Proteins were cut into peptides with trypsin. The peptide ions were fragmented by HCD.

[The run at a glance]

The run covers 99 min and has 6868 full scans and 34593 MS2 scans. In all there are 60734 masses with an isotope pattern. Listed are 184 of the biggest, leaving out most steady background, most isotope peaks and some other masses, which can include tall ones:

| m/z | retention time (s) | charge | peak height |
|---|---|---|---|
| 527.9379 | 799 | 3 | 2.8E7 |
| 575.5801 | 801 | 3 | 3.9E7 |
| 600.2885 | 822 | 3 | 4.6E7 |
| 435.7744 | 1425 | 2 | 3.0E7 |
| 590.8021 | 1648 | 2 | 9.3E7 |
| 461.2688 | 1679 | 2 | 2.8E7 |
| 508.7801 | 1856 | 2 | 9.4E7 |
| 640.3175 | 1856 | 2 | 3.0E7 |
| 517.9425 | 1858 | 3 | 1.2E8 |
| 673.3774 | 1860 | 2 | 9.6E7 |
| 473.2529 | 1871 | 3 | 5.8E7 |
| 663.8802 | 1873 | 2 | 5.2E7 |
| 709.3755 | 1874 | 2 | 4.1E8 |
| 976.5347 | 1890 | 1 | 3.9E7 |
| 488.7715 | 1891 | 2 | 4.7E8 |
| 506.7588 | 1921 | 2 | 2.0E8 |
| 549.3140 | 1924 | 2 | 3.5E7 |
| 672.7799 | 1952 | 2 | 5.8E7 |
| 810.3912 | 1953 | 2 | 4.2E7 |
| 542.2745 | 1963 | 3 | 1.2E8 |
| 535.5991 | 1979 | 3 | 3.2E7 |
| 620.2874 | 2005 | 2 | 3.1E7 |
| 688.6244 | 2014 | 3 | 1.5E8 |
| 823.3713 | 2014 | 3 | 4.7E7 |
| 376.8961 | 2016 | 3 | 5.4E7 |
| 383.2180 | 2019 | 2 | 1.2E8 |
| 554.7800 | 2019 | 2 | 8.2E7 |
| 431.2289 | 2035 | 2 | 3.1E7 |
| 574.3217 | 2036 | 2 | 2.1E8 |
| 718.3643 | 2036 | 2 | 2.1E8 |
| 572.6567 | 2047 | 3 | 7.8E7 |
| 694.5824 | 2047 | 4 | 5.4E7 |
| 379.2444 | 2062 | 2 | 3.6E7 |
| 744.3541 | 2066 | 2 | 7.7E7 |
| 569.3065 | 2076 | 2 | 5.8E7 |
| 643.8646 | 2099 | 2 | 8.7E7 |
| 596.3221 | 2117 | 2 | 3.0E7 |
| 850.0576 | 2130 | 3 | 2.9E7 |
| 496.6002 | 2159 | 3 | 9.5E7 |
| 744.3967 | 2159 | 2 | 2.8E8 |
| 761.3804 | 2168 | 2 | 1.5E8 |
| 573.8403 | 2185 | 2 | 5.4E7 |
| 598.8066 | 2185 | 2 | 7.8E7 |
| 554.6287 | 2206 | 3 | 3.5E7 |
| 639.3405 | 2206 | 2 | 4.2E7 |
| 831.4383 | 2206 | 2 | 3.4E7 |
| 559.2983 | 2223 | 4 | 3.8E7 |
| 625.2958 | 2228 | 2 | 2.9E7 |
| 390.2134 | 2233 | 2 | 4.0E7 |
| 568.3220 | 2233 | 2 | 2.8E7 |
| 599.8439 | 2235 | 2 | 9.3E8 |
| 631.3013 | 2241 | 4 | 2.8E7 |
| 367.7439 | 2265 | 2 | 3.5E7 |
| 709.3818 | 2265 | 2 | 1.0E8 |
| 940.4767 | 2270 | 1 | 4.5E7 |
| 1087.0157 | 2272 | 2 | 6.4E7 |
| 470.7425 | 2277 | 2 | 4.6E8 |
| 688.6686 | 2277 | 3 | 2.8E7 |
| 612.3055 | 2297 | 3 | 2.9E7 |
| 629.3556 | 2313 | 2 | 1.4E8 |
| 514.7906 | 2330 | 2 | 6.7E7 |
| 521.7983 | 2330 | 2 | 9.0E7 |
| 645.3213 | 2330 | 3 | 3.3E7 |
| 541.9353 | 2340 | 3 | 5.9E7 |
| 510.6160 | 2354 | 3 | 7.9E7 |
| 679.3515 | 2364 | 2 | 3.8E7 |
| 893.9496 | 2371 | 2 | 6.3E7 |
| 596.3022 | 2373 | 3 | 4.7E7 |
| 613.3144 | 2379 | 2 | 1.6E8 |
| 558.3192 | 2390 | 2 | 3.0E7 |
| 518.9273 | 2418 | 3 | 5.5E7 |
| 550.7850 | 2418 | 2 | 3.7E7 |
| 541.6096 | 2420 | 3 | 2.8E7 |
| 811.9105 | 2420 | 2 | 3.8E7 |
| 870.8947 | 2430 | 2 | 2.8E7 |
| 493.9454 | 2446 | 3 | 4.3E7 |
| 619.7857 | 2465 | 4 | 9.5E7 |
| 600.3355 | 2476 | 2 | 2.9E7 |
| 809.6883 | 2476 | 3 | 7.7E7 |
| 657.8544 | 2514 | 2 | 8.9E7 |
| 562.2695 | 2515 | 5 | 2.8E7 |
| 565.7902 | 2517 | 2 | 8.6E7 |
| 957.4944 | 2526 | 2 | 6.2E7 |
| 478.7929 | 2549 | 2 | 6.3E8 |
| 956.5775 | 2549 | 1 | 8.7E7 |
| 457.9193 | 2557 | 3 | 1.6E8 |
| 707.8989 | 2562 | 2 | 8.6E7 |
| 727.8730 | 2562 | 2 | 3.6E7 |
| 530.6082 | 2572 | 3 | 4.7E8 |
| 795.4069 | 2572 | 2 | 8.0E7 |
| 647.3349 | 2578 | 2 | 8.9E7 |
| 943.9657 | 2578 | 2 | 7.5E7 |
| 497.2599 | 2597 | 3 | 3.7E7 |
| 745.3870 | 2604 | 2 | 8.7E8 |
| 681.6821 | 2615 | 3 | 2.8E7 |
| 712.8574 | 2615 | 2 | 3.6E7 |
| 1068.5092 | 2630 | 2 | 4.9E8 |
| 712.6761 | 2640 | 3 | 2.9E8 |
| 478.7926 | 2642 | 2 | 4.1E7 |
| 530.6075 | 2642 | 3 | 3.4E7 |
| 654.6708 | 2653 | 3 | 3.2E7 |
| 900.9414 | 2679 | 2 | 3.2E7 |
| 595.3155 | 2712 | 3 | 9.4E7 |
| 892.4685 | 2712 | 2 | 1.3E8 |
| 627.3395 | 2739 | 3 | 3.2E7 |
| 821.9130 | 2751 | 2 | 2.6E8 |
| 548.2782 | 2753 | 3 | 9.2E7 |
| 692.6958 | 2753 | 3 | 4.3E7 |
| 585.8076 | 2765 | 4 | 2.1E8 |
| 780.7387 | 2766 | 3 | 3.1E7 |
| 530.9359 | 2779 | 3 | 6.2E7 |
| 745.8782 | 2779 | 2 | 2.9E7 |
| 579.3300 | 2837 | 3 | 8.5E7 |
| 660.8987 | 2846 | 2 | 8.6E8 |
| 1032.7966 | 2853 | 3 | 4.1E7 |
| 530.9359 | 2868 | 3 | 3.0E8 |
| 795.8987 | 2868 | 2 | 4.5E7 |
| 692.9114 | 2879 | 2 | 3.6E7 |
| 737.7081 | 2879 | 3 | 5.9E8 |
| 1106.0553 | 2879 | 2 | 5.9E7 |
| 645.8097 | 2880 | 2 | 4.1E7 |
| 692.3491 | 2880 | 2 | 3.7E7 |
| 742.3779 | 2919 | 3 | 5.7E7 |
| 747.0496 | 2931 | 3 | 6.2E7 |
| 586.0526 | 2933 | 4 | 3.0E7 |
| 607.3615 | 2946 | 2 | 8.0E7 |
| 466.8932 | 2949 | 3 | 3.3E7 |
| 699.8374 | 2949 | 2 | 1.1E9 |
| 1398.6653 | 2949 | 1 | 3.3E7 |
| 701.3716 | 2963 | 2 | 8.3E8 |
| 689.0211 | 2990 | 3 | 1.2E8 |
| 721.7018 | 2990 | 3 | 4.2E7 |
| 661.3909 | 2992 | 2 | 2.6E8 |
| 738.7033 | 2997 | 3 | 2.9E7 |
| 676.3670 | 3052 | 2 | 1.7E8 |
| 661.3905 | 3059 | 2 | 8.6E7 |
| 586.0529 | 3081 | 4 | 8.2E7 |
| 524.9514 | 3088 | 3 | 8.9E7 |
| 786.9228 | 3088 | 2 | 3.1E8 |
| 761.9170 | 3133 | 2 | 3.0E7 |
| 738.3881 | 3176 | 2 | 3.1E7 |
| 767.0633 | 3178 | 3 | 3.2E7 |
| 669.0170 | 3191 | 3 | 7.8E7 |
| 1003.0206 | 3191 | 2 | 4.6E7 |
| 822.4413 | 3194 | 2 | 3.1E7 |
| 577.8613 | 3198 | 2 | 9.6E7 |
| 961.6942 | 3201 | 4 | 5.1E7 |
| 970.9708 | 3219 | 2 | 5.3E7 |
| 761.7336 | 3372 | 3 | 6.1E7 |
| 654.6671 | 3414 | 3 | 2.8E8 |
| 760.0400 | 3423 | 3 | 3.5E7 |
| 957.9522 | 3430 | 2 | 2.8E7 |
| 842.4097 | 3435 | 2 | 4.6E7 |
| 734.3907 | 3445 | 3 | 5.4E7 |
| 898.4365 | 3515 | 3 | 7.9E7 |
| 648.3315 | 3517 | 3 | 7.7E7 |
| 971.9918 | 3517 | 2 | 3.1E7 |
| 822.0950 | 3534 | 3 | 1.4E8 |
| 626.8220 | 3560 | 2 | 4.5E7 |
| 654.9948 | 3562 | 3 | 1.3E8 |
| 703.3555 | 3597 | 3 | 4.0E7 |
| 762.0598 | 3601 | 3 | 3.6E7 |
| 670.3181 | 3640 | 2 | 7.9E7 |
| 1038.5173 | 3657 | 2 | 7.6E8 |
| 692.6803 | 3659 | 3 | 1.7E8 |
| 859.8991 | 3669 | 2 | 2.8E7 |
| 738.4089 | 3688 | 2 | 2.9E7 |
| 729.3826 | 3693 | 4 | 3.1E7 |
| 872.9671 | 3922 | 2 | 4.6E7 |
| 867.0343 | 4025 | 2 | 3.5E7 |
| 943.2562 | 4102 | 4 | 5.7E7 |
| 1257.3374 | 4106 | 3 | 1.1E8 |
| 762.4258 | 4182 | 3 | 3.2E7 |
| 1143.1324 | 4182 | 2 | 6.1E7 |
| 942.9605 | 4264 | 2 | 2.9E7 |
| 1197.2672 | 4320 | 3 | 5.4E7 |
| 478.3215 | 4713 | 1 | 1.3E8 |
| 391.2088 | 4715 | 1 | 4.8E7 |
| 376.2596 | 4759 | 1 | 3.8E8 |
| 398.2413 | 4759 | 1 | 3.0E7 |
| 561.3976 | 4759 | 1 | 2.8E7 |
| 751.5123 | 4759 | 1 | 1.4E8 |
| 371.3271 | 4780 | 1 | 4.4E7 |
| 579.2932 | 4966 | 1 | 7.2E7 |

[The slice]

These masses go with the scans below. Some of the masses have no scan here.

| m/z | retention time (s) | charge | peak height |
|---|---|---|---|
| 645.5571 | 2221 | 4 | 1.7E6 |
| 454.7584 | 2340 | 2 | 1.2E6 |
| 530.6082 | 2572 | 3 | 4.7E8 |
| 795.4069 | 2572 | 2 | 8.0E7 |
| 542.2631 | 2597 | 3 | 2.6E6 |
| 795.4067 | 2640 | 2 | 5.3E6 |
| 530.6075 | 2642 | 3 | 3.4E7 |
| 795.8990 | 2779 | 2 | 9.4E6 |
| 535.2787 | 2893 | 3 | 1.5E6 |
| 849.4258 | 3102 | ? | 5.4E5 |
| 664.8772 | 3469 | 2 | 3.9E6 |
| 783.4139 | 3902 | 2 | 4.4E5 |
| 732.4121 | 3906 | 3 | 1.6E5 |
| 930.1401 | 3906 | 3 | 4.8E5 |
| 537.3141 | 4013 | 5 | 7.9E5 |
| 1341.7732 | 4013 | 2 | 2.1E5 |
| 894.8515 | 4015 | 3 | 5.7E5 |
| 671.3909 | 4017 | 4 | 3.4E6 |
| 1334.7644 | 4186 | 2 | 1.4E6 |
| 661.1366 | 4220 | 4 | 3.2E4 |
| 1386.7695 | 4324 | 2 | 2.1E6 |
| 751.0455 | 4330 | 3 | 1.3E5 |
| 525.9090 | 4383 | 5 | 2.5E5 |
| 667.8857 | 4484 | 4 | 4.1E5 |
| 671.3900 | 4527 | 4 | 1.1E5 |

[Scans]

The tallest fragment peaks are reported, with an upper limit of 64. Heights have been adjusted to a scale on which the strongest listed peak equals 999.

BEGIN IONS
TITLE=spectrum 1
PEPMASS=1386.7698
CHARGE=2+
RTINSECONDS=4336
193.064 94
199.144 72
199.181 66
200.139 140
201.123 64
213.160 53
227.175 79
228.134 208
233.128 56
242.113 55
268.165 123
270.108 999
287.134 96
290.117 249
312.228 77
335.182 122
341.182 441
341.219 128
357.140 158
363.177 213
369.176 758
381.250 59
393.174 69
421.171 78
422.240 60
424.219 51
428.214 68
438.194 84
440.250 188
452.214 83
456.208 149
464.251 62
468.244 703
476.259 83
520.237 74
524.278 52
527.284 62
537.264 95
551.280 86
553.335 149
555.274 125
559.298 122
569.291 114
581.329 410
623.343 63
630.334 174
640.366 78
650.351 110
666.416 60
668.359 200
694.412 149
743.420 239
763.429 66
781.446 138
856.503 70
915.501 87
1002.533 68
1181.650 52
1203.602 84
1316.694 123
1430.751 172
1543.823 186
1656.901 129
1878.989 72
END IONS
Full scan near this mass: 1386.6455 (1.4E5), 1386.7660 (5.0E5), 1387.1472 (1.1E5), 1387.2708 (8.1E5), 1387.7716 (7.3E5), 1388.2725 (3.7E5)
Top hit: LSPGDVVIIPAGHPVAITASSNLNLLGF
ID confidence: low, 60%
Alternative assignments: nothing close
Annotated peaks: b2 at 201.123 | b5-H2O at 452.214 | b6-H2O at 551.280 | b6 at 569.291 | a7 at 640.366 | b7-H2O at 650.351 | b7 at 668.359 | b8-H2O at 763.429 | b8 at 781.446 | y19 at 1878.989

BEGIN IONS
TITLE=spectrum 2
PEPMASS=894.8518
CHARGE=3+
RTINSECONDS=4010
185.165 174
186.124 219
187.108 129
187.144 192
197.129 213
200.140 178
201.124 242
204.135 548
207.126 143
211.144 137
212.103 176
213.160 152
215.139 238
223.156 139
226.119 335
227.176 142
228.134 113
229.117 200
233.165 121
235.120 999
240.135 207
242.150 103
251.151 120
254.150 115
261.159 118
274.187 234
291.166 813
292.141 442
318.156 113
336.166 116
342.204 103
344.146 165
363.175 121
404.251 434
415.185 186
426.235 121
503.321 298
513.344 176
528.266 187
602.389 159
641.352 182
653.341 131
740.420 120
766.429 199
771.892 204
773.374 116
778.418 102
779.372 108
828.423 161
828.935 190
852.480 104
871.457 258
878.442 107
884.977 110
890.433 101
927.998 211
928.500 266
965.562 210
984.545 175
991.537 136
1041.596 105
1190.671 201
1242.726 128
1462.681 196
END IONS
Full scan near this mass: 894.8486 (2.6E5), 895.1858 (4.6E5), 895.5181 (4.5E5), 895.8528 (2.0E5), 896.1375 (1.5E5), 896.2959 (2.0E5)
Top hit: AKPH[Carbamidomethyl]TIFLPQHIDADLILVVLSGK
ID confidence: low, 45%
Alternative assignments: AK[Carbamidomethyl]PHTIFLPQHIDADLILVVLSGK, very low, 20%
Annotated peaks, assuming the first: y2-H2O at 186.124 | y2-NH3 at 187.108 | b2 at 200.140 | y2 at 204.135 | y3 at 291.166 | int(DLI) at 342.204 | y4 at 404.251 | int(IDAD) at 415.185 | y5 at 503.321 | y6 at 602.389 | int(PH[Carbamidomethyl]TIF) at 653.341 | int(PH[Carbamidomethyl]TIFL) at 766.429 | b13²⁺ at 778.418 | b7 at 852.480 | b15²⁺ at 871.457 | b16²⁺ at 927.998 | b16²⁺ iso1 at 928.500 | b8 at 965.562 | b17²⁺ at 984.545 | b10 at 1190.671 | y12 at 1242.726

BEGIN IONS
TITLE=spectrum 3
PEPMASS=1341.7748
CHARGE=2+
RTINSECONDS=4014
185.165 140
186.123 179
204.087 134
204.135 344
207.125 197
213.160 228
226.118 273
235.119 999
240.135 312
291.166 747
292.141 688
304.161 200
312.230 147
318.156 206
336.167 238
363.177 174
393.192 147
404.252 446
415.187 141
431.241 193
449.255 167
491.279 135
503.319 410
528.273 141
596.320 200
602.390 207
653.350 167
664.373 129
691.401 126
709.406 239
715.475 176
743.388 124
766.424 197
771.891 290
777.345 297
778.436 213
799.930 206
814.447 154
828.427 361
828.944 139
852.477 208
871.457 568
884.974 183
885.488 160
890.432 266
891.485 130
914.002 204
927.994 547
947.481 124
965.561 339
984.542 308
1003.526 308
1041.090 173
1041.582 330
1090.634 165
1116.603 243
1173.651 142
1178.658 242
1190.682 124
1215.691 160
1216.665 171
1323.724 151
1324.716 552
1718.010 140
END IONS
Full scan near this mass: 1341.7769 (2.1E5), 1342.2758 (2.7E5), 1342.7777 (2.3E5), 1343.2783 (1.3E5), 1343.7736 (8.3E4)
Top hit: AK[Carbamidomethyl]PHTIFLPQHIDADLILVVLSGK
ID confidence: low, 45%
Alternative assignments: AKPH[Carbamidomethyl]TIFLPQHIDADLILVVLSGK, very low, 25%
Annotated peaks, assuming the first: y2-H2O at 186.123 | y2 at 204.135 | b2-NH3 at 240.135 | y3 at 291.166 | int(LVV) at 312.230 | int(PHT-H2O) at 318.156 | int(PHT) at 336.167 | int(PQH) at 363.177 | y4 at 404.252 | int(IDAD) at 415.187 | int(PHTI) at 449.255 | b4 at 491.279 | y5 at 503.319 | int(PHTIF) at 596.320 | y6 at 602.390 | int(PHTIFL) at 709.406 | y7 at 715.475 | b13²⁺ at 778.436 | b7 at 852.477 | b15²⁺ at 871.457 | b16²⁺ at 927.994 | b8 at 965.561 | b17²⁺ at 984.542 | b18²⁺ at 1041.090 | b18²⁺ iso1 at 1041.582 | b19²⁺ at 1090.634 | b10-NH3 at 1173.651 | b10 at 1190.682 | y16 at 1718.010

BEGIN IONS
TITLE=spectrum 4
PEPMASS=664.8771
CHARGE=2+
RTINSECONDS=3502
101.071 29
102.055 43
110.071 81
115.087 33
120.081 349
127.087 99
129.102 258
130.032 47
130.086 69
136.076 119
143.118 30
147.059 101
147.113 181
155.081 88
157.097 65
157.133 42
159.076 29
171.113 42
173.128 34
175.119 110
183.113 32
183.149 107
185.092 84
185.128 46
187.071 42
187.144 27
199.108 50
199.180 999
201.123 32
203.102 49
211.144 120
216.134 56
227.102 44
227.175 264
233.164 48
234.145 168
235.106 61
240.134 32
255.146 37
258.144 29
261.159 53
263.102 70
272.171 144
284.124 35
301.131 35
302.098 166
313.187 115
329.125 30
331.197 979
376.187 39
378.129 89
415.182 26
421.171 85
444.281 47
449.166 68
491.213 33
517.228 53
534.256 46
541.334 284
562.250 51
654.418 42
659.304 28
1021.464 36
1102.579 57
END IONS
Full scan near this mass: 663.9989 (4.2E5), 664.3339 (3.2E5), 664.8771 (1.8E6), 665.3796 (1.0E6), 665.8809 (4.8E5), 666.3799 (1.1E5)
Top hit: LIADDFLPLPSK
ID confidence: high, 99%
Alternative assignments: nothing close
Annotated peaks: F immonium at 120.081 | y1-H2O at 129.102 | y1-NH3 at 130.086 | y1 at 147.113 | int(PS-CO) at 157.097 | int(IA-CO) at 157.133 | int(AD-CO) at 159.076 | int(LP-CO) at 183.149 | int(PS) at 185.092 | int(IA) at 185.128 | int(AD) at 187.071 | a2 at 199.180 | int(LP) at 211.144 | y2-H2O at 216.134 | b2 at 227.175 | int(FL-CO) at 233.164 | y2 at 234.145 | int(DF-CO) at 235.106 | int(FL) at 261.159 | int(DF) at 263.102 | int(ADD) at 302.098 | y3-H2O at 313.187 | y3 at 331.197 | int(DFL) at 376.187 | int(DDF) at 378.129 | int(IADD) at 415.182 | y4 at 444.281 | int(ADDF) at 449.166 | int(DDFL) at 491.213 | y5 at 541.334 | y6 at 654.418 | y10 at 1102.579

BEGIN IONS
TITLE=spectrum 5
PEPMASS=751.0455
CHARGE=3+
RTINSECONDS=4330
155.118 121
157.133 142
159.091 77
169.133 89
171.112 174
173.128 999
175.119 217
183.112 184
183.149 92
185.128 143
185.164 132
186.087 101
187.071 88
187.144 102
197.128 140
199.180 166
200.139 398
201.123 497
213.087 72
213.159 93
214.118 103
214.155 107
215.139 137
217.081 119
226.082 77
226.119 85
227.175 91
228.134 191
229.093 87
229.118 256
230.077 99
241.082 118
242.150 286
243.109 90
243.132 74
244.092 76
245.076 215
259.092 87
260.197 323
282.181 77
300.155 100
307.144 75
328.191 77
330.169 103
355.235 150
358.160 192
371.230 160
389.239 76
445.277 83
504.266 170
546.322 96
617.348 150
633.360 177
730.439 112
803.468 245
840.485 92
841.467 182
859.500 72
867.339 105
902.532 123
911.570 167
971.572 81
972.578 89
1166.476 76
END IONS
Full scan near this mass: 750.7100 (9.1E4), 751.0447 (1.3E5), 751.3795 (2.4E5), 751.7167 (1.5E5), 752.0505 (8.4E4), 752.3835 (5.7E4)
Top hit: SIEEGGDSYNNLIQLIDELK isolated at M+1
ID confidence: fairly high, 90%
Alternative assignments: nothing close
Annotated peaks: a2 at 173.128 | b2-H2O at 183.112 | b2 at 201.123 | int(EGG-H2O) at 226.082 | int(GGD) at 230.077 | int(EGG) at 244.092 | y2 at 260.197 | b3 at 330.169 | int(LIQ) at 355.235 | int(IDE) at 358.160 | y3-H2O at 371.230 | y3 at 389.239 | y4 at 504.266 | y5 at 617.348 | y6 at 730.439 | y7-H2O at 840.485 | y7-NH3 at 841.467 | y8 at 971.572 | y8 iso1 at 972.578 | b11 at 1166.476

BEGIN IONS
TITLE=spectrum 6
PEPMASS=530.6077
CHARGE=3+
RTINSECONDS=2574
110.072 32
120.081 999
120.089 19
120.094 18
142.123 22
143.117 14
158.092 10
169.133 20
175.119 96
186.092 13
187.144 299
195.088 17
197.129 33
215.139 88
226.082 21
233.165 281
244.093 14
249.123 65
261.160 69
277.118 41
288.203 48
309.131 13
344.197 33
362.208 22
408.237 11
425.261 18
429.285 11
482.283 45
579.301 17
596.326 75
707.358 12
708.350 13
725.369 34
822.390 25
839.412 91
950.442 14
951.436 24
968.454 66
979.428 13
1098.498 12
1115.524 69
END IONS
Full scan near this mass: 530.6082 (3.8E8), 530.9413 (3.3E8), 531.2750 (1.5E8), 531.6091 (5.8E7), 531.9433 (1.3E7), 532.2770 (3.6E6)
Top hit: FLTLFENENGHIR
ID confidence: high, 99%
Alternative assignments: nothing close
Annotated peaks: H immonium at 110.072 | F immonium at 120.081 | y1-NH3 at 158.092 | y1 at 175.119 | int(LT-CO) at 187.144 | int(GH) at 195.088 | int(LT-H2O) at 197.129 | int(LT) at 215.139 | int(EN-H2O) at 226.082 | a2 at 233.165 | int(EN) at 244.093 | int(FE-CO) at 249.123 | b2 at 261.160 | int(FE) at 277.118 | y2 at 288.203 | int(NGH) at 309.131 | b3-H2O at 344.197 | b3 at 362.208 | y3-NH3 at 408.237 | y3 at 425.261 | y4 at 482.283 | y5-NH3 at 579.301 | y5 at 596.326 | y6-H2O at 707.358 | b12²⁺ at 708.350 | y6 at 725.369 | y7-NH3 at 822.390 | y7 at 839.412 | y8-H2O at 950.442 | y8-NH3 at 951.436 | y8 at 968.454 | y9-NH3 at 1098.498 | y9 at 1115.524

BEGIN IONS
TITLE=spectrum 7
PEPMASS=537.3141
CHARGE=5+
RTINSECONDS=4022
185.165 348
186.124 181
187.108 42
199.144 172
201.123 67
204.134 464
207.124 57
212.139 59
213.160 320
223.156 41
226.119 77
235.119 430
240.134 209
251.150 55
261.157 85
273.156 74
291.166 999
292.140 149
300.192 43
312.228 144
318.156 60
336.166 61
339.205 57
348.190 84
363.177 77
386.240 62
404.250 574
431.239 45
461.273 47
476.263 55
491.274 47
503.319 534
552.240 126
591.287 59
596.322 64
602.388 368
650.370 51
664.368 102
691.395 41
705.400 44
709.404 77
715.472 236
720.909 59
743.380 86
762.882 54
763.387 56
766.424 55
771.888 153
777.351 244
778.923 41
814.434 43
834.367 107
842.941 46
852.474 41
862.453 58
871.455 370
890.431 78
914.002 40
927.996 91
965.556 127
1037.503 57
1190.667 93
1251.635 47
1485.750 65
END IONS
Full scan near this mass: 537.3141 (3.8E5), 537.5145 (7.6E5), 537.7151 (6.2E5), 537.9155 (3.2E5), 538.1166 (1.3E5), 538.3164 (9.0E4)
Top hit: AK[Carbamidomethyl]PHTIFLPQHIDADLILVVLSGK
ID confidence: low, 45%
Alternative assignments: AKPH[Carbamidomethyl]TIFLPQHIDADLILVVLSGK, very low, 15%; [Carbamidomethyl]-AKPHTIFLPQHIDADLILVVLSGK, very low, 15%
Annotated peaks, assuming the first: int(LV-CO) at 185.165 | y2-H2O at 186.124 | y2-NH3 at 187.108 | int(VV) at 199.144 | int(LS) at 201.123 | y2 at 204.134 | int(PH-CO) at 207.124 | int(LV) at 213.160 | int(HI-CO) at 223.156 | int(PQ) at 226.119 | int(PH) at 235.119 | b2-NH3 at 240.134 | int(HI) at 251.150 | y3-H2O at 273.156 | y3 at 291.166 | int(VLS) at 300.192 | int(LVV) at 312.228 | int(PHT-H2O) at 318.156 | int(PHT) at 336.166 | int(LPQ) at 339.205 | int(PQH) at 363.177 | y4-H2O at 386.240 | y4 at 404.250 | int(LPQH) at 476.263 | b4 at 491.274 | y5 at 503.319 | int(PQHID) at 591.287 | int(PHTIF) at 596.322 | y6 at 602.388 | b11²⁺ at 664.368 | b6 at 705.400 | int(PHTIFL) at 709.404 | y7 at 715.472 | b12²⁺ at 720.909 | b7 at 852.474 | b15-H2O²⁺ at 862.453 | b15²⁺ at 871.455 | b16²⁺ at 927.996 | b8 at 965.556 | b10 at 1190.667

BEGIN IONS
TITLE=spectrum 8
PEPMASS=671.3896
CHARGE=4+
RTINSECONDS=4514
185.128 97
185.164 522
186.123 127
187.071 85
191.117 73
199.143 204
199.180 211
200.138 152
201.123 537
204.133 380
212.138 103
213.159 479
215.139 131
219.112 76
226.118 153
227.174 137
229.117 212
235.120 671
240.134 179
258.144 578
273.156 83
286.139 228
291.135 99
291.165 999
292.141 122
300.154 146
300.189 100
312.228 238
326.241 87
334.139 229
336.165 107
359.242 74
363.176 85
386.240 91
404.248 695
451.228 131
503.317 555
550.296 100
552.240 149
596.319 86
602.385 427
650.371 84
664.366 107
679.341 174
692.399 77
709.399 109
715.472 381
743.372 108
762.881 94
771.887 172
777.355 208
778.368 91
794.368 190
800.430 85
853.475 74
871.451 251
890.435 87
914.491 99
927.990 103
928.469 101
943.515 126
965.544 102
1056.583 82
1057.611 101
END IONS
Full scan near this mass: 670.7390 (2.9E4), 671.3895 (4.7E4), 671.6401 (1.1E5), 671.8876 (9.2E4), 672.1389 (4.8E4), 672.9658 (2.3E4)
Top hit: AKPH[Carbamidomethyl]TIFLPQHIDADLILVVLSGK
ID confidence: very low, 20%
Alternative assignments: AK[Carbamidomethyl]PHTIFLPQHIDADLILVVLSGK, very low, 10%
Annotated peaks, assuming the first: y2-H2O at 186.123 | b2 at 200.138 | y2 at 204.133 | int(LSG-H2O) at 240.134 | int(LSG) at 258.144 | y3-H2O at 273.156 | y3 at 291.165 | int(IDA) at 300.154 | int(VLS) at 300.189 | int(LVV) at 312.228 | int(ILV) at 326.241 | int(PQH) at 363.176 | y4-H2O at 386.240 | y4 at 404.248 | y5 at 503.317 | y6 at 602.385 | b11²⁺ at 664.366 | y7 at 715.472 | b15²⁺ at 871.451 | b16²⁺ at 927.990 | b8 at 965.544

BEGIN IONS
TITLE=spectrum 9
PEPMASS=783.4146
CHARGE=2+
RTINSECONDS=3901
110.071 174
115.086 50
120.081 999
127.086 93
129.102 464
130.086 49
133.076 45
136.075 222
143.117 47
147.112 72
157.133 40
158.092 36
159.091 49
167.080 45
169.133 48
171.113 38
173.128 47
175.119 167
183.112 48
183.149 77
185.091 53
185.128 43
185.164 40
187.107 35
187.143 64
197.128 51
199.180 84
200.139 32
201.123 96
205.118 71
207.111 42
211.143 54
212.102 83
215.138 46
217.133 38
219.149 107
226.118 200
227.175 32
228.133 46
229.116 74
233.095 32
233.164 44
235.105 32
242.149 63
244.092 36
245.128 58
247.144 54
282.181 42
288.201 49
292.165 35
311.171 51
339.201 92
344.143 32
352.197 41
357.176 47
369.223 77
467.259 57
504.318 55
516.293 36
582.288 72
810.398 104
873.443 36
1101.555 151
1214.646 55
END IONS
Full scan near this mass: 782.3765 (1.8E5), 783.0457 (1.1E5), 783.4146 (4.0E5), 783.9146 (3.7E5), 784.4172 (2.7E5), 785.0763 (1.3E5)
Top hit: KYPQLQDLDIFVS
ID confidence: very low, 35%
Alternative assignments: KYPQLQDLDLFVS, very low, 35%
Annotated peaks, assuming the first: F immonium at 120.081 | Y immonium at 136.075 | y2-H2O at 187.107 | y2 at 205.118 | b2 at 292.165 | int(PQL) at 339.201 | int(DLD) at 344.143 | int(LQD) at 357.176 | int(PQLQ) at 467.259 | int(PQLQD) at 582.288 | b7 at 873.443 | b9 at 1101.555 | b10 at 1214.646

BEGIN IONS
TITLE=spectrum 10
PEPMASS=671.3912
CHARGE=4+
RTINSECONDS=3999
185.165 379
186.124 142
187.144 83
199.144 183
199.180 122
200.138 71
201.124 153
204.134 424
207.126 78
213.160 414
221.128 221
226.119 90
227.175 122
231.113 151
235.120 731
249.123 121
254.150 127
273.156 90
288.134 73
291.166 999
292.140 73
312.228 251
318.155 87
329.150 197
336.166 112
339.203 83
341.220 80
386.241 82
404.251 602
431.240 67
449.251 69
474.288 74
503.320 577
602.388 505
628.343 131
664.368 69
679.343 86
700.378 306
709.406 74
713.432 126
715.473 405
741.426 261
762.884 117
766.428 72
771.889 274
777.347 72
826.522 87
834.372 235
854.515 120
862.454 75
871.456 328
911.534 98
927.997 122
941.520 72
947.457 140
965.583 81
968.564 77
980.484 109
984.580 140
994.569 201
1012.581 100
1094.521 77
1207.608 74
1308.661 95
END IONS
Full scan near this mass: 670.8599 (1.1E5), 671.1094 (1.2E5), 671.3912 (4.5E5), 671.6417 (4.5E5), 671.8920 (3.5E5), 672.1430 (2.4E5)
Top hit: AKPHTIFLPQH[Carbamidomethyl]IDADLILVVLSGK
ID confidence: very low, 15%
Alternative assignments: AKPH[Carbamidomethyl]TIFLPQHIDADLILVVLSGK, very low, 15%; AK[Carbamidomethyl]PHTIFLPQHIDADLILVVLSGK, very low, 5%
Annotated peaks, assuming the first: y2-H2O at 186.124 | b2 at 200.138 | y2 at 204.134 | y3-H2O at 273.156 | y3 at 291.166 | int(LVV) at 312.228 | int(PHT-H2O) at 318.155 | int(PHT) at 336.166 | int(LPQ) at 339.203 | y4-H2O at 386.241 | y4 at 404.251 | int(PHTI) at 449.251 | y5 at 503.320 | y6 at 602.388 | b11²⁺ at 664.368 | int(PHTIFL) at 709.406 | y7 at 715.473 | b15-H2O²⁺ at 862.454 | b15²⁺ at 871.456 | b16²⁺ at 927.997

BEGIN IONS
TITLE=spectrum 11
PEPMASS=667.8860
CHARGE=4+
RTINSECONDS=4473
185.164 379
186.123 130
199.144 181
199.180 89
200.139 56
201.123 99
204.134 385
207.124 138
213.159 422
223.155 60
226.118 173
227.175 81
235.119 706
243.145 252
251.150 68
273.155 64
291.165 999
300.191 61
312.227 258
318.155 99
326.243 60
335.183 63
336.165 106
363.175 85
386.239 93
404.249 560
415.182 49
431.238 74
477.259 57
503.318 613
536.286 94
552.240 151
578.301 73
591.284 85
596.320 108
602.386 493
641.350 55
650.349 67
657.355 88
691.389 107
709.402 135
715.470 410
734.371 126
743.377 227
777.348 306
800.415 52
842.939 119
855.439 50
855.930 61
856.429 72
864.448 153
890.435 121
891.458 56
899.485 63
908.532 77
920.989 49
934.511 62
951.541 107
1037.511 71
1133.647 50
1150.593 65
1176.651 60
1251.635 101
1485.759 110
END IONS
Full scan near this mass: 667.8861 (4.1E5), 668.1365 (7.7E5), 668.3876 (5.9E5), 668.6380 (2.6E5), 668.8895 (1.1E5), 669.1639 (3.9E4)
Top hit: [Carbamyl]-AKPHTIFLPQHIDADLILVVLSGK
ID confidence: low, 45%
Alternative assignments: AK[Carbamyl]PHTIFLPQHIDADLILVVLSGK, low, 45%
Annotated peaks, assuming the first: int(LV-CO) at 185.164 | y2-H2O at 186.123 | int(VV) at 199.144 | int(LI-CO) at 199.180 | int(LS) at 201.123 | y2 at 204.134 | int(PH-CO) at 207.124 | int(LV) at 213.159 | int(HI-CO) at 223.155 | b2-NH3 at 226.118 | int(LI) at 227.175 | int(PH) at 235.119 | b2 at 243.145 | int(HI) at 251.150 | y3-H2O at 273.155 | y3 at 291.165 | int(VLS) at 300.191 | int(LVV) at 312.227 | int(PHT-H2O) at 318.155 | int(ILV) at 326.243 | int(PHT) at 336.165 | int(PQH) at 363.175 | y4-H2O at 386.239 | y4 at 404.249 | int(IDAD) at 415.182 | b4 at 477.259 | y5 at 503.318 | b5 at 578.301 | int(PQHID) at 591.284 | int(PHTIF) at 596.320 | y6 at 602.386 | b11²⁺ at 657.355 | b6 at 691.389 | int(PHTIFL) at 709.402 | y7 at 715.470 | b15-H2O²⁺ at 855.439 | b15-NH3²⁺ at 855.930 | b15-NH3²⁺ iso1 at 856.429 | b15²⁺ at 864.448 | b16²⁺ at 920.989 | b8-NH3 at 934.511 | b8 at 951.541 | b10 at 1176.651

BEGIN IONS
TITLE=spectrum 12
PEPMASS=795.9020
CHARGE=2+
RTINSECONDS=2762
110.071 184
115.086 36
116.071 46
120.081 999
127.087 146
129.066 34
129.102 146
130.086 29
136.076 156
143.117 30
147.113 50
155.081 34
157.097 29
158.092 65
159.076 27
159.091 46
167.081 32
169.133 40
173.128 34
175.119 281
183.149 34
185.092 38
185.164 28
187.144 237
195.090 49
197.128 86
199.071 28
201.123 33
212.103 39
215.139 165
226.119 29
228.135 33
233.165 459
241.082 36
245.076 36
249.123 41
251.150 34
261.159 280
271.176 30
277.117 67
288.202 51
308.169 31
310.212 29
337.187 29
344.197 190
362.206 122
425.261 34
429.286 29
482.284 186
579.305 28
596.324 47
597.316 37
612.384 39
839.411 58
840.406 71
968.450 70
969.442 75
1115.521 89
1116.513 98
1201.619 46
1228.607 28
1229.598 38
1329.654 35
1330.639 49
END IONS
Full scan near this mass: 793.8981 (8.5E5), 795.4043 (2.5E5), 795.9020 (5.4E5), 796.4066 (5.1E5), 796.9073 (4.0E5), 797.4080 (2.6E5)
Top hit: FLTLFENEN[Deamidated]GHIR
ID confidence: very low, 35%
Alternative assignments: FLTLFENENGHIR isolated at M+1, very low, 25%; FLTLFEN[Deamidated]ENGHIR, very low, 25%
Annotated peaks, assuming the first: H immonium at 110.071 | F immonium at 120.081 | y1-NH3 at 158.092 | y1 at 175.119 | int(LT-CO) at 187.144 | int(GH) at 195.090 | int(LT-H2O) at 197.128 | int(LT) at 215.139 | a2 at 233.165 | int(EN[Deamidated]) at 245.076 | int(FE-CO) at 249.123 | int(HI) at 251.150 | b2 at 261.159 | y2-NH3 at 271.176 | int(FE) at 277.117 | y2 at 288.202 | b3-H2O at 344.197 | b3 at 362.206 | y3 at 425.261 | y4 at 482.284 | y5 at 597.316 | y7 at 840.406 | y8 at 969.442 | y9 at 1116.513 | y10 at 1229.598 | y11 at 1330.639

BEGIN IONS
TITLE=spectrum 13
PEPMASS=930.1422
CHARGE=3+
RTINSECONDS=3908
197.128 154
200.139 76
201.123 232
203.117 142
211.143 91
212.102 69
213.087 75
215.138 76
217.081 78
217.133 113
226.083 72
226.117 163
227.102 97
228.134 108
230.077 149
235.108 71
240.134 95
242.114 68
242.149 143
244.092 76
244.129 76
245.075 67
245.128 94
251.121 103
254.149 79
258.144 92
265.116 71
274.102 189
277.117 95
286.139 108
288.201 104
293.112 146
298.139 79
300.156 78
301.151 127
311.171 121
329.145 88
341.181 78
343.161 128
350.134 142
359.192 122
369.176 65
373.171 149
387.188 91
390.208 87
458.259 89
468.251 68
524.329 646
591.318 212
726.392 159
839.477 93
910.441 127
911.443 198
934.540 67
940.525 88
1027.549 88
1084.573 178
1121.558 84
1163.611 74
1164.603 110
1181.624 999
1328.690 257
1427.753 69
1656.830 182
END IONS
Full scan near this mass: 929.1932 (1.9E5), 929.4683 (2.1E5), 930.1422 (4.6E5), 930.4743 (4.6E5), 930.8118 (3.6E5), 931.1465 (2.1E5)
Top hit: VTDGIYEGIAIGGDVFPGSTLSDHVLR
ID confidence: high, 99%
Alternative assignments: nothing close
Annotated peaks: int(TL-H2O) at 197.128 | b2 at 201.123 | int(TL) at 215.138 | int(TD) at 217.081 | int(FP-CO) at 217.133 | int(IGG) at 228.134 | int(GGD) at 230.077 | int(PGS) at 242.114 | int(GIA) at 242.149 | int(FP) at 245.128 | int(YE-CO) at 265.116 | int(TDG) at 274.102 | int(DGI) at 286.139 | y2 at 288.201 | int(YE) at 293.112 | b3-H2O at 298.139 | int(EGI) at 300.156 | int(GGDV) at 329.145 | int(IGGD) at 343.161 | int(YEG) at 350.134 | int(GSTL) at 359.192 | b4 at 373.171 | int(TDGI) at 387.188 | y4 at 524.329 | y11²⁺ at 591.318 | y6 at 726.392 | y7 at 839.477 | y8 at 940.525 | y9 at 1027.549 | y10 at 1084.573 | y11-H2O at 1163.611 | y11-NH3 at 1164.603 | y11 at 1181.624 | y12 at 1328.690 | y13 at 1427.753 | y16 at 1656.830

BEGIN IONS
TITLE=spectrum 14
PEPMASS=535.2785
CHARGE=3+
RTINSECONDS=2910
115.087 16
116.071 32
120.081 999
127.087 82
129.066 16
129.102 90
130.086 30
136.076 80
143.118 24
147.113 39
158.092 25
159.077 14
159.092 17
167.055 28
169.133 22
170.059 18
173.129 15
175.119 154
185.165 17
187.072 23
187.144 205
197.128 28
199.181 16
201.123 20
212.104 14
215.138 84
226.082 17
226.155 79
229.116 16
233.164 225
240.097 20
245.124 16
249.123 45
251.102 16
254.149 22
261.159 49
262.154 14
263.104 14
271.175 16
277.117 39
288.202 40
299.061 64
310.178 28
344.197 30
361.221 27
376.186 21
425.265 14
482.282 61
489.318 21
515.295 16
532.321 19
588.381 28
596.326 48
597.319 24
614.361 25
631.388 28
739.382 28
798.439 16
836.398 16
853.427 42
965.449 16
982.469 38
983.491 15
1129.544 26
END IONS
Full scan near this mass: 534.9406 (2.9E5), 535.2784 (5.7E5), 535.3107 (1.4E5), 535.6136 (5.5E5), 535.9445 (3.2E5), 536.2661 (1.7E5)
Relative to scan 6, this peptide measures about 14.01 Da heavier. Shared peaks include scan 6's b2, y1, y2, y3, y4 and y5. Moved by the same mass: that scan's y6 to 739.382, y7 to 853.427, y8 to 982.469, y9 to 1129.544.
Top hit: FLTLFENE[Methyl]NGHIR
ID confidence: fairly high, 90%
Alternative assignments: nothing close
Annotated peaks: F immonium at 120.081 | y1-NH3 at 158.092 | y1 at 175.119 | int(LT-CO) at 187.144 | int(LT-H2O) at 197.128 | int(LT) at 215.138 | a2 at 233.164 | int(FE-CO) at 249.123 | b2 at 261.159 | y2-NH3 at 271.175 | int(FE) at 277.117 | y2 at 288.202 | b3-H2O at 344.197 | y3 at 425.265 | y4 at 482.282 | y5 at 596.326 | y6 at 739.382 | y7-NH3 at 836.398 | y7 at 853.427 | y8-NH3 at 965.449 | y8 at 982.469 | y9 at 1129.544

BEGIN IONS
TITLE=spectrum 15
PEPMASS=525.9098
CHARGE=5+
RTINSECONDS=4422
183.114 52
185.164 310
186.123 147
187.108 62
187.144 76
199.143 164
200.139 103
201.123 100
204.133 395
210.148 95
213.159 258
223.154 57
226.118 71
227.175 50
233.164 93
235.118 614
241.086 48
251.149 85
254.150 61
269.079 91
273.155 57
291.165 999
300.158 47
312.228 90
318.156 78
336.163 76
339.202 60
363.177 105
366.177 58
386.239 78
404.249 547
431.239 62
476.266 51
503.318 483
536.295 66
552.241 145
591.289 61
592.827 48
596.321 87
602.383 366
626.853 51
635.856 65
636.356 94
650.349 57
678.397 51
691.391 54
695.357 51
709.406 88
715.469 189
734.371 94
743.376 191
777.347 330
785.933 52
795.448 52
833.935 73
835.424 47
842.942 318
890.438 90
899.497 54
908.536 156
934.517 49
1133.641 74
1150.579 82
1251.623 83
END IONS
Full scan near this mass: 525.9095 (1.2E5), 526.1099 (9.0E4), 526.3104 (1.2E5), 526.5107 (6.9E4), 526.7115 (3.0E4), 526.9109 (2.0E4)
Top hit: AKPHTIFLPQHIDADLILVVLSGK
ID confidence: high, 99%
Alternative assignments: nothing close
Annotated peaks: b2-NH3 at 183.114 | int(LV-CO) at 185.164 | y2-H2O at 186.123 | y2-NH3 at 187.108 | int(VV) at 199.143 | b2 at 200.139 | int(LS) at 201.123 | y2 at 204.133 | int(LV) at 213.159 | int(HI-CO) at 223.154 | int(PQ) at 226.118 | int(LI) at 227.175 | int(PH) at 235.118 | int(HI) at 251.149 | y3-H2O at 273.155 | y3 at 291.165 | int(LVV) at 312.228 | int(PHT-H2O) at 318.156 | int(PHT) at 336.163 | int(LPQ) at 339.202 | int(PQH) at 363.177 | int(HID) at 366.177 | y4-H2O at 386.239 | y4 at 404.249 | y5 at 503.318 | int(PQHID) at 591.289 | int(PHTIF) at 596.321 | y6 at 602.383 | b11-H2O²⁺ at 626.853 | b11²⁺ at 635.856 | b11²⁺ iso1 at 636.356 | int(PHTIFL) at 709.406 | y7 at 715.469 | b7 at 795.448 | b15-H2O²⁺ at 833.935 | b15²⁺ at 842.942 | b8 at 908.536 | b10 at 1133.641

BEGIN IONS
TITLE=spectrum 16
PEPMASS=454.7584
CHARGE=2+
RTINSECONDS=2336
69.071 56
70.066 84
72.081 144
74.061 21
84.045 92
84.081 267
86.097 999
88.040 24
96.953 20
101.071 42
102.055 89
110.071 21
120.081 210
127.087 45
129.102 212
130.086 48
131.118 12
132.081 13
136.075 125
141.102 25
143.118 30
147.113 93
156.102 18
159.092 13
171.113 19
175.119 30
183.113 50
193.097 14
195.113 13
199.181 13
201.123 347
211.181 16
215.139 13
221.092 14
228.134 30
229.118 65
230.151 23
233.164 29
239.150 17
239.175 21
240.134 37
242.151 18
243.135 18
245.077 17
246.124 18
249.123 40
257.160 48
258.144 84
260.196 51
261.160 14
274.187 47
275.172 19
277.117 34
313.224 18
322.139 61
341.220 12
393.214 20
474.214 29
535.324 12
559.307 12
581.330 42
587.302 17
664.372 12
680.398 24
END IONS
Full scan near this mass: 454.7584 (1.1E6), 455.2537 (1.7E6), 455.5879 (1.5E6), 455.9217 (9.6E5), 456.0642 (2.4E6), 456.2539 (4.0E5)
Top hit: DLVTGYLK
ID confidence: fairly high, 90%
Alternative assignments: nothing close
Annotated peaks: V immonium at 72.081 | T immonium at 74.061 | K-NH3 immonium at 84.081 | L/I immonium at 86.097 | a1 at 88.040 | y1-H2O at 129.102 | y1-NH3 at 130.086 | Y immonium at 136.075 | y1 at 147.113 | int(GY-CO) at 193.097 | a2 at 201.123 | int(GY) at 221.092 | b2 at 229.118 | int(VTG-H2O) at 240.134 | int(VTG) at 258.144 | y2 at 260.196 | int(TGY) at 322.139 | y5 at 581.330 | y6 at 680.398

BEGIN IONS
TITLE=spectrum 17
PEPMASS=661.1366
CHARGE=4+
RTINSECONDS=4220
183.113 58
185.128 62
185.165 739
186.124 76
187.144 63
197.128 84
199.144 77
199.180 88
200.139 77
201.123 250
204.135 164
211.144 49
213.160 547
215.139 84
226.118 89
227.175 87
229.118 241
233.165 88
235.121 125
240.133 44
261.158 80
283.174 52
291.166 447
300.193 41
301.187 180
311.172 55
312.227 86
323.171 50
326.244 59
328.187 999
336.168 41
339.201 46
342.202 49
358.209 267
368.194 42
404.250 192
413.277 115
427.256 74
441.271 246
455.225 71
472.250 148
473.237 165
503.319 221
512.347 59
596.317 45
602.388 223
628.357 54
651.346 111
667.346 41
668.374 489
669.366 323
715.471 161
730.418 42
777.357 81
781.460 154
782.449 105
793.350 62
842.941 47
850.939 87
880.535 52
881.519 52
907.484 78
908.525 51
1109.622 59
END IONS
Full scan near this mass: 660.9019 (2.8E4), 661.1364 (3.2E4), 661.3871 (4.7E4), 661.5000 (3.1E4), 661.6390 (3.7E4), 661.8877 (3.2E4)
Top hit: AKPHTIFLP[Oxidation]QHIDADLILVVLSGK
ID confidence: very low, 15%
Alternative assignments: AKPHTIFLPQH[Oxidation]IDADLILVVLSGK, very low, 15%
Annotated peaks, assuming the first: b2-NH3 at 183.113 | y2-H2O at 186.124 | b2 at 200.139 | y2 at 204.135 | y3 at 291.166 | int(VLS) at 300.193 | int(LVV) at 312.227 | int(ILV) at 326.244 | int(PHT) at 336.168 | int(DLI) at 342.202 | y4 at 404.250 | y5 at 503.319 | int(PHTIF) at 596.317 | y6 at 602.388 | y7 at 715.471 | y21³⁺ at 782.449 | b15²⁺ at 850.939 | b16²⁺ at 907.484

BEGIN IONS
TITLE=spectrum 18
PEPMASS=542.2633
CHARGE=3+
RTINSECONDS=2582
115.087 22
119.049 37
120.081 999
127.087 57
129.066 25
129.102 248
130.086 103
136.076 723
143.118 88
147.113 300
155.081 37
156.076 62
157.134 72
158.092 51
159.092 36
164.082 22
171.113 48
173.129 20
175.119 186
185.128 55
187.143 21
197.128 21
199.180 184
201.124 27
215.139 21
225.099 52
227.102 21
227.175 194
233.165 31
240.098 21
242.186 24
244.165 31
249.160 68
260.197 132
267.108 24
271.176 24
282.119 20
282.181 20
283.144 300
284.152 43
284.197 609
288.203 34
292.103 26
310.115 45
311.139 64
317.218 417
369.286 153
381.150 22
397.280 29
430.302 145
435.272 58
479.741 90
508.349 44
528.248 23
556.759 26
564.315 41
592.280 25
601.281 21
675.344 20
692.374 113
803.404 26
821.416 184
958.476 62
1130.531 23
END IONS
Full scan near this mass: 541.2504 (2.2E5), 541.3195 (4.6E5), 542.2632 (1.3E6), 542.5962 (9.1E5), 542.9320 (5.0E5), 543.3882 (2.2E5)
Top hit: FYLAGN[Deamidated]HEQEFLR
ID confidence: fairly high, 95%
Alternative assignments: nothing close
Annotated peaks: F immonium at 120.081 | int(AG) at 129.066 | Y immonium at 136.076 | int(LA-CO) at 157.134 | y1-NH3 at 158.092 | y1 at 175.119 | int(LA) at 185.128 | int(HE) at 267.108 | y2-NH3 at 271.176 | a2 at 283.144 | y2 at 288.203 | int(GN[Deamidated]H) at 310.115 | b2 at 311.139 | int(AGN[Deamidated]H) at 381.150 | y3 at 435.272 | y7²⁺ at 479.741 | y8-H2O²⁺ at 528.248 | y9-H2O²⁺ at 556.759 | y4 at 564.315 | y10-H2O²⁺ at 592.280 | y10²⁺ at 601.281 | y5-NH3 at 675.344 | y5 at 692.374 | y6-H2O at 803.404 | y6 at 821.416 | y7 at 958.476 | y9 at 1130.531

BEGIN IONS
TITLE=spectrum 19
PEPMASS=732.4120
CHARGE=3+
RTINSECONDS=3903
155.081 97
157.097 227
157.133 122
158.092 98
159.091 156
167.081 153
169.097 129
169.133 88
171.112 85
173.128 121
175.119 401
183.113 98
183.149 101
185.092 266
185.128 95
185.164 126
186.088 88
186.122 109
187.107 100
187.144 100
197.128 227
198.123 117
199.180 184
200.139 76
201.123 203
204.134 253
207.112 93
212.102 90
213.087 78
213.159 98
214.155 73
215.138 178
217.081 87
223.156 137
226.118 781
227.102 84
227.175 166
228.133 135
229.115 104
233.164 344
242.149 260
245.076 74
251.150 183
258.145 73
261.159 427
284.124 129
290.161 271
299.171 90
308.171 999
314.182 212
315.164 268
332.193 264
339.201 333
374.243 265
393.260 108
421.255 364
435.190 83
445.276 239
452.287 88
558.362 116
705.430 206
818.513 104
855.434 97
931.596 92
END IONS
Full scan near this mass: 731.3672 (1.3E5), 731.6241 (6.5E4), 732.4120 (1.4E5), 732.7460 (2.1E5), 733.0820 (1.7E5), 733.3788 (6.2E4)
Top hit: GLHLPSYSPSPQLIFIIQGK
ID confidence: high, 99%
Alternative assignments: nothing close
Annotated peaks: b2 at 171.112 | y2-H2O at 186.122 | y2-NH3 at 187.107 | y2 at 204.134 | b3-H2O at 290.161 | int(IQG) at 299.171 | b3 at 308.171 | y3-H2O at 314.182 | y3-NH3 at 315.164 | y3 at 332.193 | int(PQL) at 339.201 | int(LIF) at 374.243 | a4 at 393.260 | b4 at 421.255 | int(PSYS) at 435.190 | y4 at 445.276 | int(PQLI) at 452.287 | y5 at 558.362 | y6 at 705.430 | y7 at 818.513 | b8 at 855.434 | y8 at 931.596

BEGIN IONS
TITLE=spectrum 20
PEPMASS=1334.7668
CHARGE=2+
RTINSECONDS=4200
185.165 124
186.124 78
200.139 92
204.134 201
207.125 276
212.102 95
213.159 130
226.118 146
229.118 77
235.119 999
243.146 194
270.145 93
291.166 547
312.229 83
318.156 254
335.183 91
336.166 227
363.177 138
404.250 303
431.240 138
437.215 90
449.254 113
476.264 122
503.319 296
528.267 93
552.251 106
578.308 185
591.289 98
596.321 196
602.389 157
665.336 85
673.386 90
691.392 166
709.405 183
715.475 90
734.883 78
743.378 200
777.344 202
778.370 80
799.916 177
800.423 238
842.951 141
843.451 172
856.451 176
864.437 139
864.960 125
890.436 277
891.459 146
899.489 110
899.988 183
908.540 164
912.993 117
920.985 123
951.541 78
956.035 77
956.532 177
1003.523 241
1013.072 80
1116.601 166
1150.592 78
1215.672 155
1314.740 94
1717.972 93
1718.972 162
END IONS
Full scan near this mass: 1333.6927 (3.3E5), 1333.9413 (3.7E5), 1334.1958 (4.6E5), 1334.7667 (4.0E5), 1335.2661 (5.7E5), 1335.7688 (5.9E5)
Against scan 15, the neutral mass is about 43.01 Da heavier. Recurring here: scan 15's y2, y3, y4, y5, y6 and y7. Shifted by that mass, divided by the ion's charge: that scan's b2 to 243.146, b8 to 951.541, b15²⁺ to 864.437.
Top hit: AK[Carbamyl]PHTIFLPQHIDADLILVVLSGK
ID confidence: low, 55%
Alternative assignments: [Carbamyl]-AKPHTIFLPQHIDADLILVVLSGK, very low, 30%
Annotated peaks, assuming the first: y2-H2O at 186.124 | y2 at 204.134 | b2-NH3 at 226.118 | b2 at 243.146 | y3 at 291.166 | int(LVV) at 312.229 | int(PHT-H2O) at 318.156 | int(PHT) at 336.166 | int(PQH) at 363.177 | y4 at 404.250 | int(HIDA) at 437.215 | int(PHTI) at 449.254 | int(LPQH) at 476.264 | y5 at 503.319 | b5 at 578.308 | int(PQHID) at 591.289 | int(PHTIF) at 596.321 | y6 at 602.389 | b6-H2O at 673.386 | b6 at 691.392 | int(PHTIFL) at 709.405 | y7 at 715.475 | b15²⁺ at 864.437 | b16²⁺ at 920.985 | b8 at 951.541 | y16 at 1717.972 | y16 iso1 at 1718.972

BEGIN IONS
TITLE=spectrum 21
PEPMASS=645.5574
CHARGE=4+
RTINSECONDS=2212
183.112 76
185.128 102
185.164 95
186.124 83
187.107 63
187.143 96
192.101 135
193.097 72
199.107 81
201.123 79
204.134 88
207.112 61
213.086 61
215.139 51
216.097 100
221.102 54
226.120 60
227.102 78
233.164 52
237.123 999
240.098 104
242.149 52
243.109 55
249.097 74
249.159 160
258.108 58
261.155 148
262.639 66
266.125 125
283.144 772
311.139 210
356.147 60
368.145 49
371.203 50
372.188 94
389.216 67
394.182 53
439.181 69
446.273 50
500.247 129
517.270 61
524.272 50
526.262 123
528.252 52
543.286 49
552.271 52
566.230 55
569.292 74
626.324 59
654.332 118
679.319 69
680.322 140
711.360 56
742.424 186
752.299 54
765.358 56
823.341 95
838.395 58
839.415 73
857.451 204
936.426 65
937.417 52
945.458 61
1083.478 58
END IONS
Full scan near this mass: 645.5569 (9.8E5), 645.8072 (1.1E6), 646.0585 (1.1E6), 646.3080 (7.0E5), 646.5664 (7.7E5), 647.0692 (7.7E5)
Top hit: FYLAGNH[Carbamidomethyl]EQEFLQYQHQQGGK
ID confidence: very low, 20%
Alternative assignments: FYLAGNHEQE[Carbamidomethyl]FLQYQHQQGGK, very low, 5%; FYLAGNHE[Carbamidomethyl]QEFLQYQHQQGGK, very low, 5%
Annotated peaks, assuming the first: y2-H2O at 186.124 | y2-NH3 at 187.107 | y2 at 204.134 | int(LAG) at 242.149 | int(AGN) at 243.109 | y3 at 261.155 | a2 at 283.144 | b2 at 311.139 | y4-H2O at 371.203 | y4-NH3 at 372.188 | y4 at 389.216 | int(QHQ) at 394.182 | y5-NH3 at 500.247 | y5 at 517.270 | b5 at 552.271 | int(NH[Carbamidomethyl]EQ) at 566.230 | y6 at 654.332 | y7-NH3 at 765.358 | y8 at 945.458

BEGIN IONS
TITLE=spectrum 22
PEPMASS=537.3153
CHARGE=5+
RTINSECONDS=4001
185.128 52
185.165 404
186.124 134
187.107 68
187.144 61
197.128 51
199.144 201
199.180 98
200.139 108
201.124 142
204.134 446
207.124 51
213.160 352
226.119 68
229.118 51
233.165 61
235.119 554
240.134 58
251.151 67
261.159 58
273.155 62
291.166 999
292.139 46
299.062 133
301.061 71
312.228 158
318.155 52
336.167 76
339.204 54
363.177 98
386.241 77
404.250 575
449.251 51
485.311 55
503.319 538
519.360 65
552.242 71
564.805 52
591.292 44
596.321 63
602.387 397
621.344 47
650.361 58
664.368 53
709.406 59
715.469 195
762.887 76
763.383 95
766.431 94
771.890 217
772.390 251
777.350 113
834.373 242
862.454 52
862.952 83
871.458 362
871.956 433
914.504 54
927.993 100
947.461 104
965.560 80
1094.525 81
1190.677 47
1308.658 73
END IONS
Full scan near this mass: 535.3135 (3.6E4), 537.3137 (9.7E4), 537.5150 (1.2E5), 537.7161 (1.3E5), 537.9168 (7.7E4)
Top hit: not identified

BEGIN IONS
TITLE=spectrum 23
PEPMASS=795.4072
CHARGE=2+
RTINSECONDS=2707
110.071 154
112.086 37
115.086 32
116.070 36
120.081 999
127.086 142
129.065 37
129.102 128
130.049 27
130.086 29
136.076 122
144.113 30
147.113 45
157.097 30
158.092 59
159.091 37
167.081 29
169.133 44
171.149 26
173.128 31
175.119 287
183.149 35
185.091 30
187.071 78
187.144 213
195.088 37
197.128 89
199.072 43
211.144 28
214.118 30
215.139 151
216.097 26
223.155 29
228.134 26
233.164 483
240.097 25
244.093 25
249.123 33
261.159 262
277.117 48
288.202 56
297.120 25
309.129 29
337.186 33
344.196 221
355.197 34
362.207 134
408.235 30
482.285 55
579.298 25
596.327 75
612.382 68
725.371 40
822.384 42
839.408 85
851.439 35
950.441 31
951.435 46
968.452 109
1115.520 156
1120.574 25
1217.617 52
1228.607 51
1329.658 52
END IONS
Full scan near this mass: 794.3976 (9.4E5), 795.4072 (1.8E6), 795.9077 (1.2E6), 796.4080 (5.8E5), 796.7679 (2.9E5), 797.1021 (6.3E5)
The same neutral mass as scan 6, at another charge, but 2 min later. The peaks in common include scan 6's y1, y2, y4, y5, y6, y7, y8 and y9.
Top hit: FLTLFENENGHIR
ID confidence: high, 99%
Alternative assignments: nothing close
Annotated peaks: H immonium at 110.071 | R-NH3 immonium at 112.086 | F immonium at 120.081 | y1-NH3 at 158.092 | y1 at 175.119 | int(LT-CO) at 187.144 | int(GH) at 195.088 | int(LT-H2O) at 197.128 | int(LT) at 215.139 | int(EN-CO) at 216.097 | a2 at 233.164 | int(EN) at 244.093 | int(FE-CO) at 249.123 | b2 at 261.159 | int(FE) at 277.117 | y2 at 288.202 | int(NGH) at 309.129 | b3-H2O at 344.196 | b3 at 362.207 | y3-NH3 at 408.235 | y4 at 482.285 | y5-NH3 at 579.298 | y5 at 596.327 | y6 at 725.371 | y7-NH3 at 822.384 | y7 at 839.408 | y8-H2O at 950.441 | y8-NH3 at 951.435 | y8 at 968.452 | y9 at 1115.520 | y10 at 1228.607 | y11 at 1329.658

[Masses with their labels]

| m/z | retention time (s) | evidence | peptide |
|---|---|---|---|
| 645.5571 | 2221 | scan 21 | FYLAGNH[Carbamidomethyl]EQEFLQYQHQQGGK (only a guess) |
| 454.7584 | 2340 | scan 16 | DLVTGYLK |
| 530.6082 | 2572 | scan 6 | FLTLFENENGHIR |
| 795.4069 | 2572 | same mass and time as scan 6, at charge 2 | FLTLFENENGHIR |
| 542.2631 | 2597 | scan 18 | FYLAGN[Deamidated]HEQEFLR |
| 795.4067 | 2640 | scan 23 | FLTLFENENGHIR |
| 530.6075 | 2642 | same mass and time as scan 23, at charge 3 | FLTLFENENGHIR |
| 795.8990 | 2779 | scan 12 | FLTLFENEN[Deamidated]GHIR (modification uncertain) |
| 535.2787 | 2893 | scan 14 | FLTLFENE[Methyl]NGHIR |
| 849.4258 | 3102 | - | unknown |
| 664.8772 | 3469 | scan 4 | LIADDFLPLPSK |
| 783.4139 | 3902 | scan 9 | KYPQLQDLDIFVS (only a guess) |
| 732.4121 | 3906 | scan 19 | GLHLPSYSPSPQLIFIIQGK |
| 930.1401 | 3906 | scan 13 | VTDGIYEGIAIGGDVFPGSTLSDHVLR |
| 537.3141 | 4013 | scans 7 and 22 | AK[Carbamidomethyl]PHTIFLPQHIDADLILVVLSGK (only a guess) |
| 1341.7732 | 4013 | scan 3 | AK[Carbamidomethyl]PHTIFLPQHIDADLILVVLSGK (only a guess) |
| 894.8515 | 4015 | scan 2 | AKPH[Carbamidomethyl]TIFLPQHIDADLILVVLSGK (only a guess) |
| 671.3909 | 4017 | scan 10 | AKPHTIFLPQH[Carbamidomethyl]IDADLILVVLSGK (only a guess) |
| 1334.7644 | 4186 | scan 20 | AK[Carbamyl]PHTIFLPQHIDADLILVVLSGK (site uncertain) |
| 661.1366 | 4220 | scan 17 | AKPHTIFLP[Oxidation]QHIDADLILVVLSGK (only a guess) |
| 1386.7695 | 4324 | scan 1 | LSPGDVVIIPAGHPVAITASSNLNLLGF (uncertain) |
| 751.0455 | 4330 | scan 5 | SIEEGGDSYNNLIQLIDELK isolated at M+1 |
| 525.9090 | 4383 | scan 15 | AKPHTIFLPQHIDADLILVVLSGK |
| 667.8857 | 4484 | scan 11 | [Carbamyl]-AKPHTIFLPQHIDADLILVVLSGK (site uncertain) |
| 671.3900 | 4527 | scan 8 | AKPH[Carbamidomethyl]TIFLPQHIDADLILVVLSGK (only a guess) |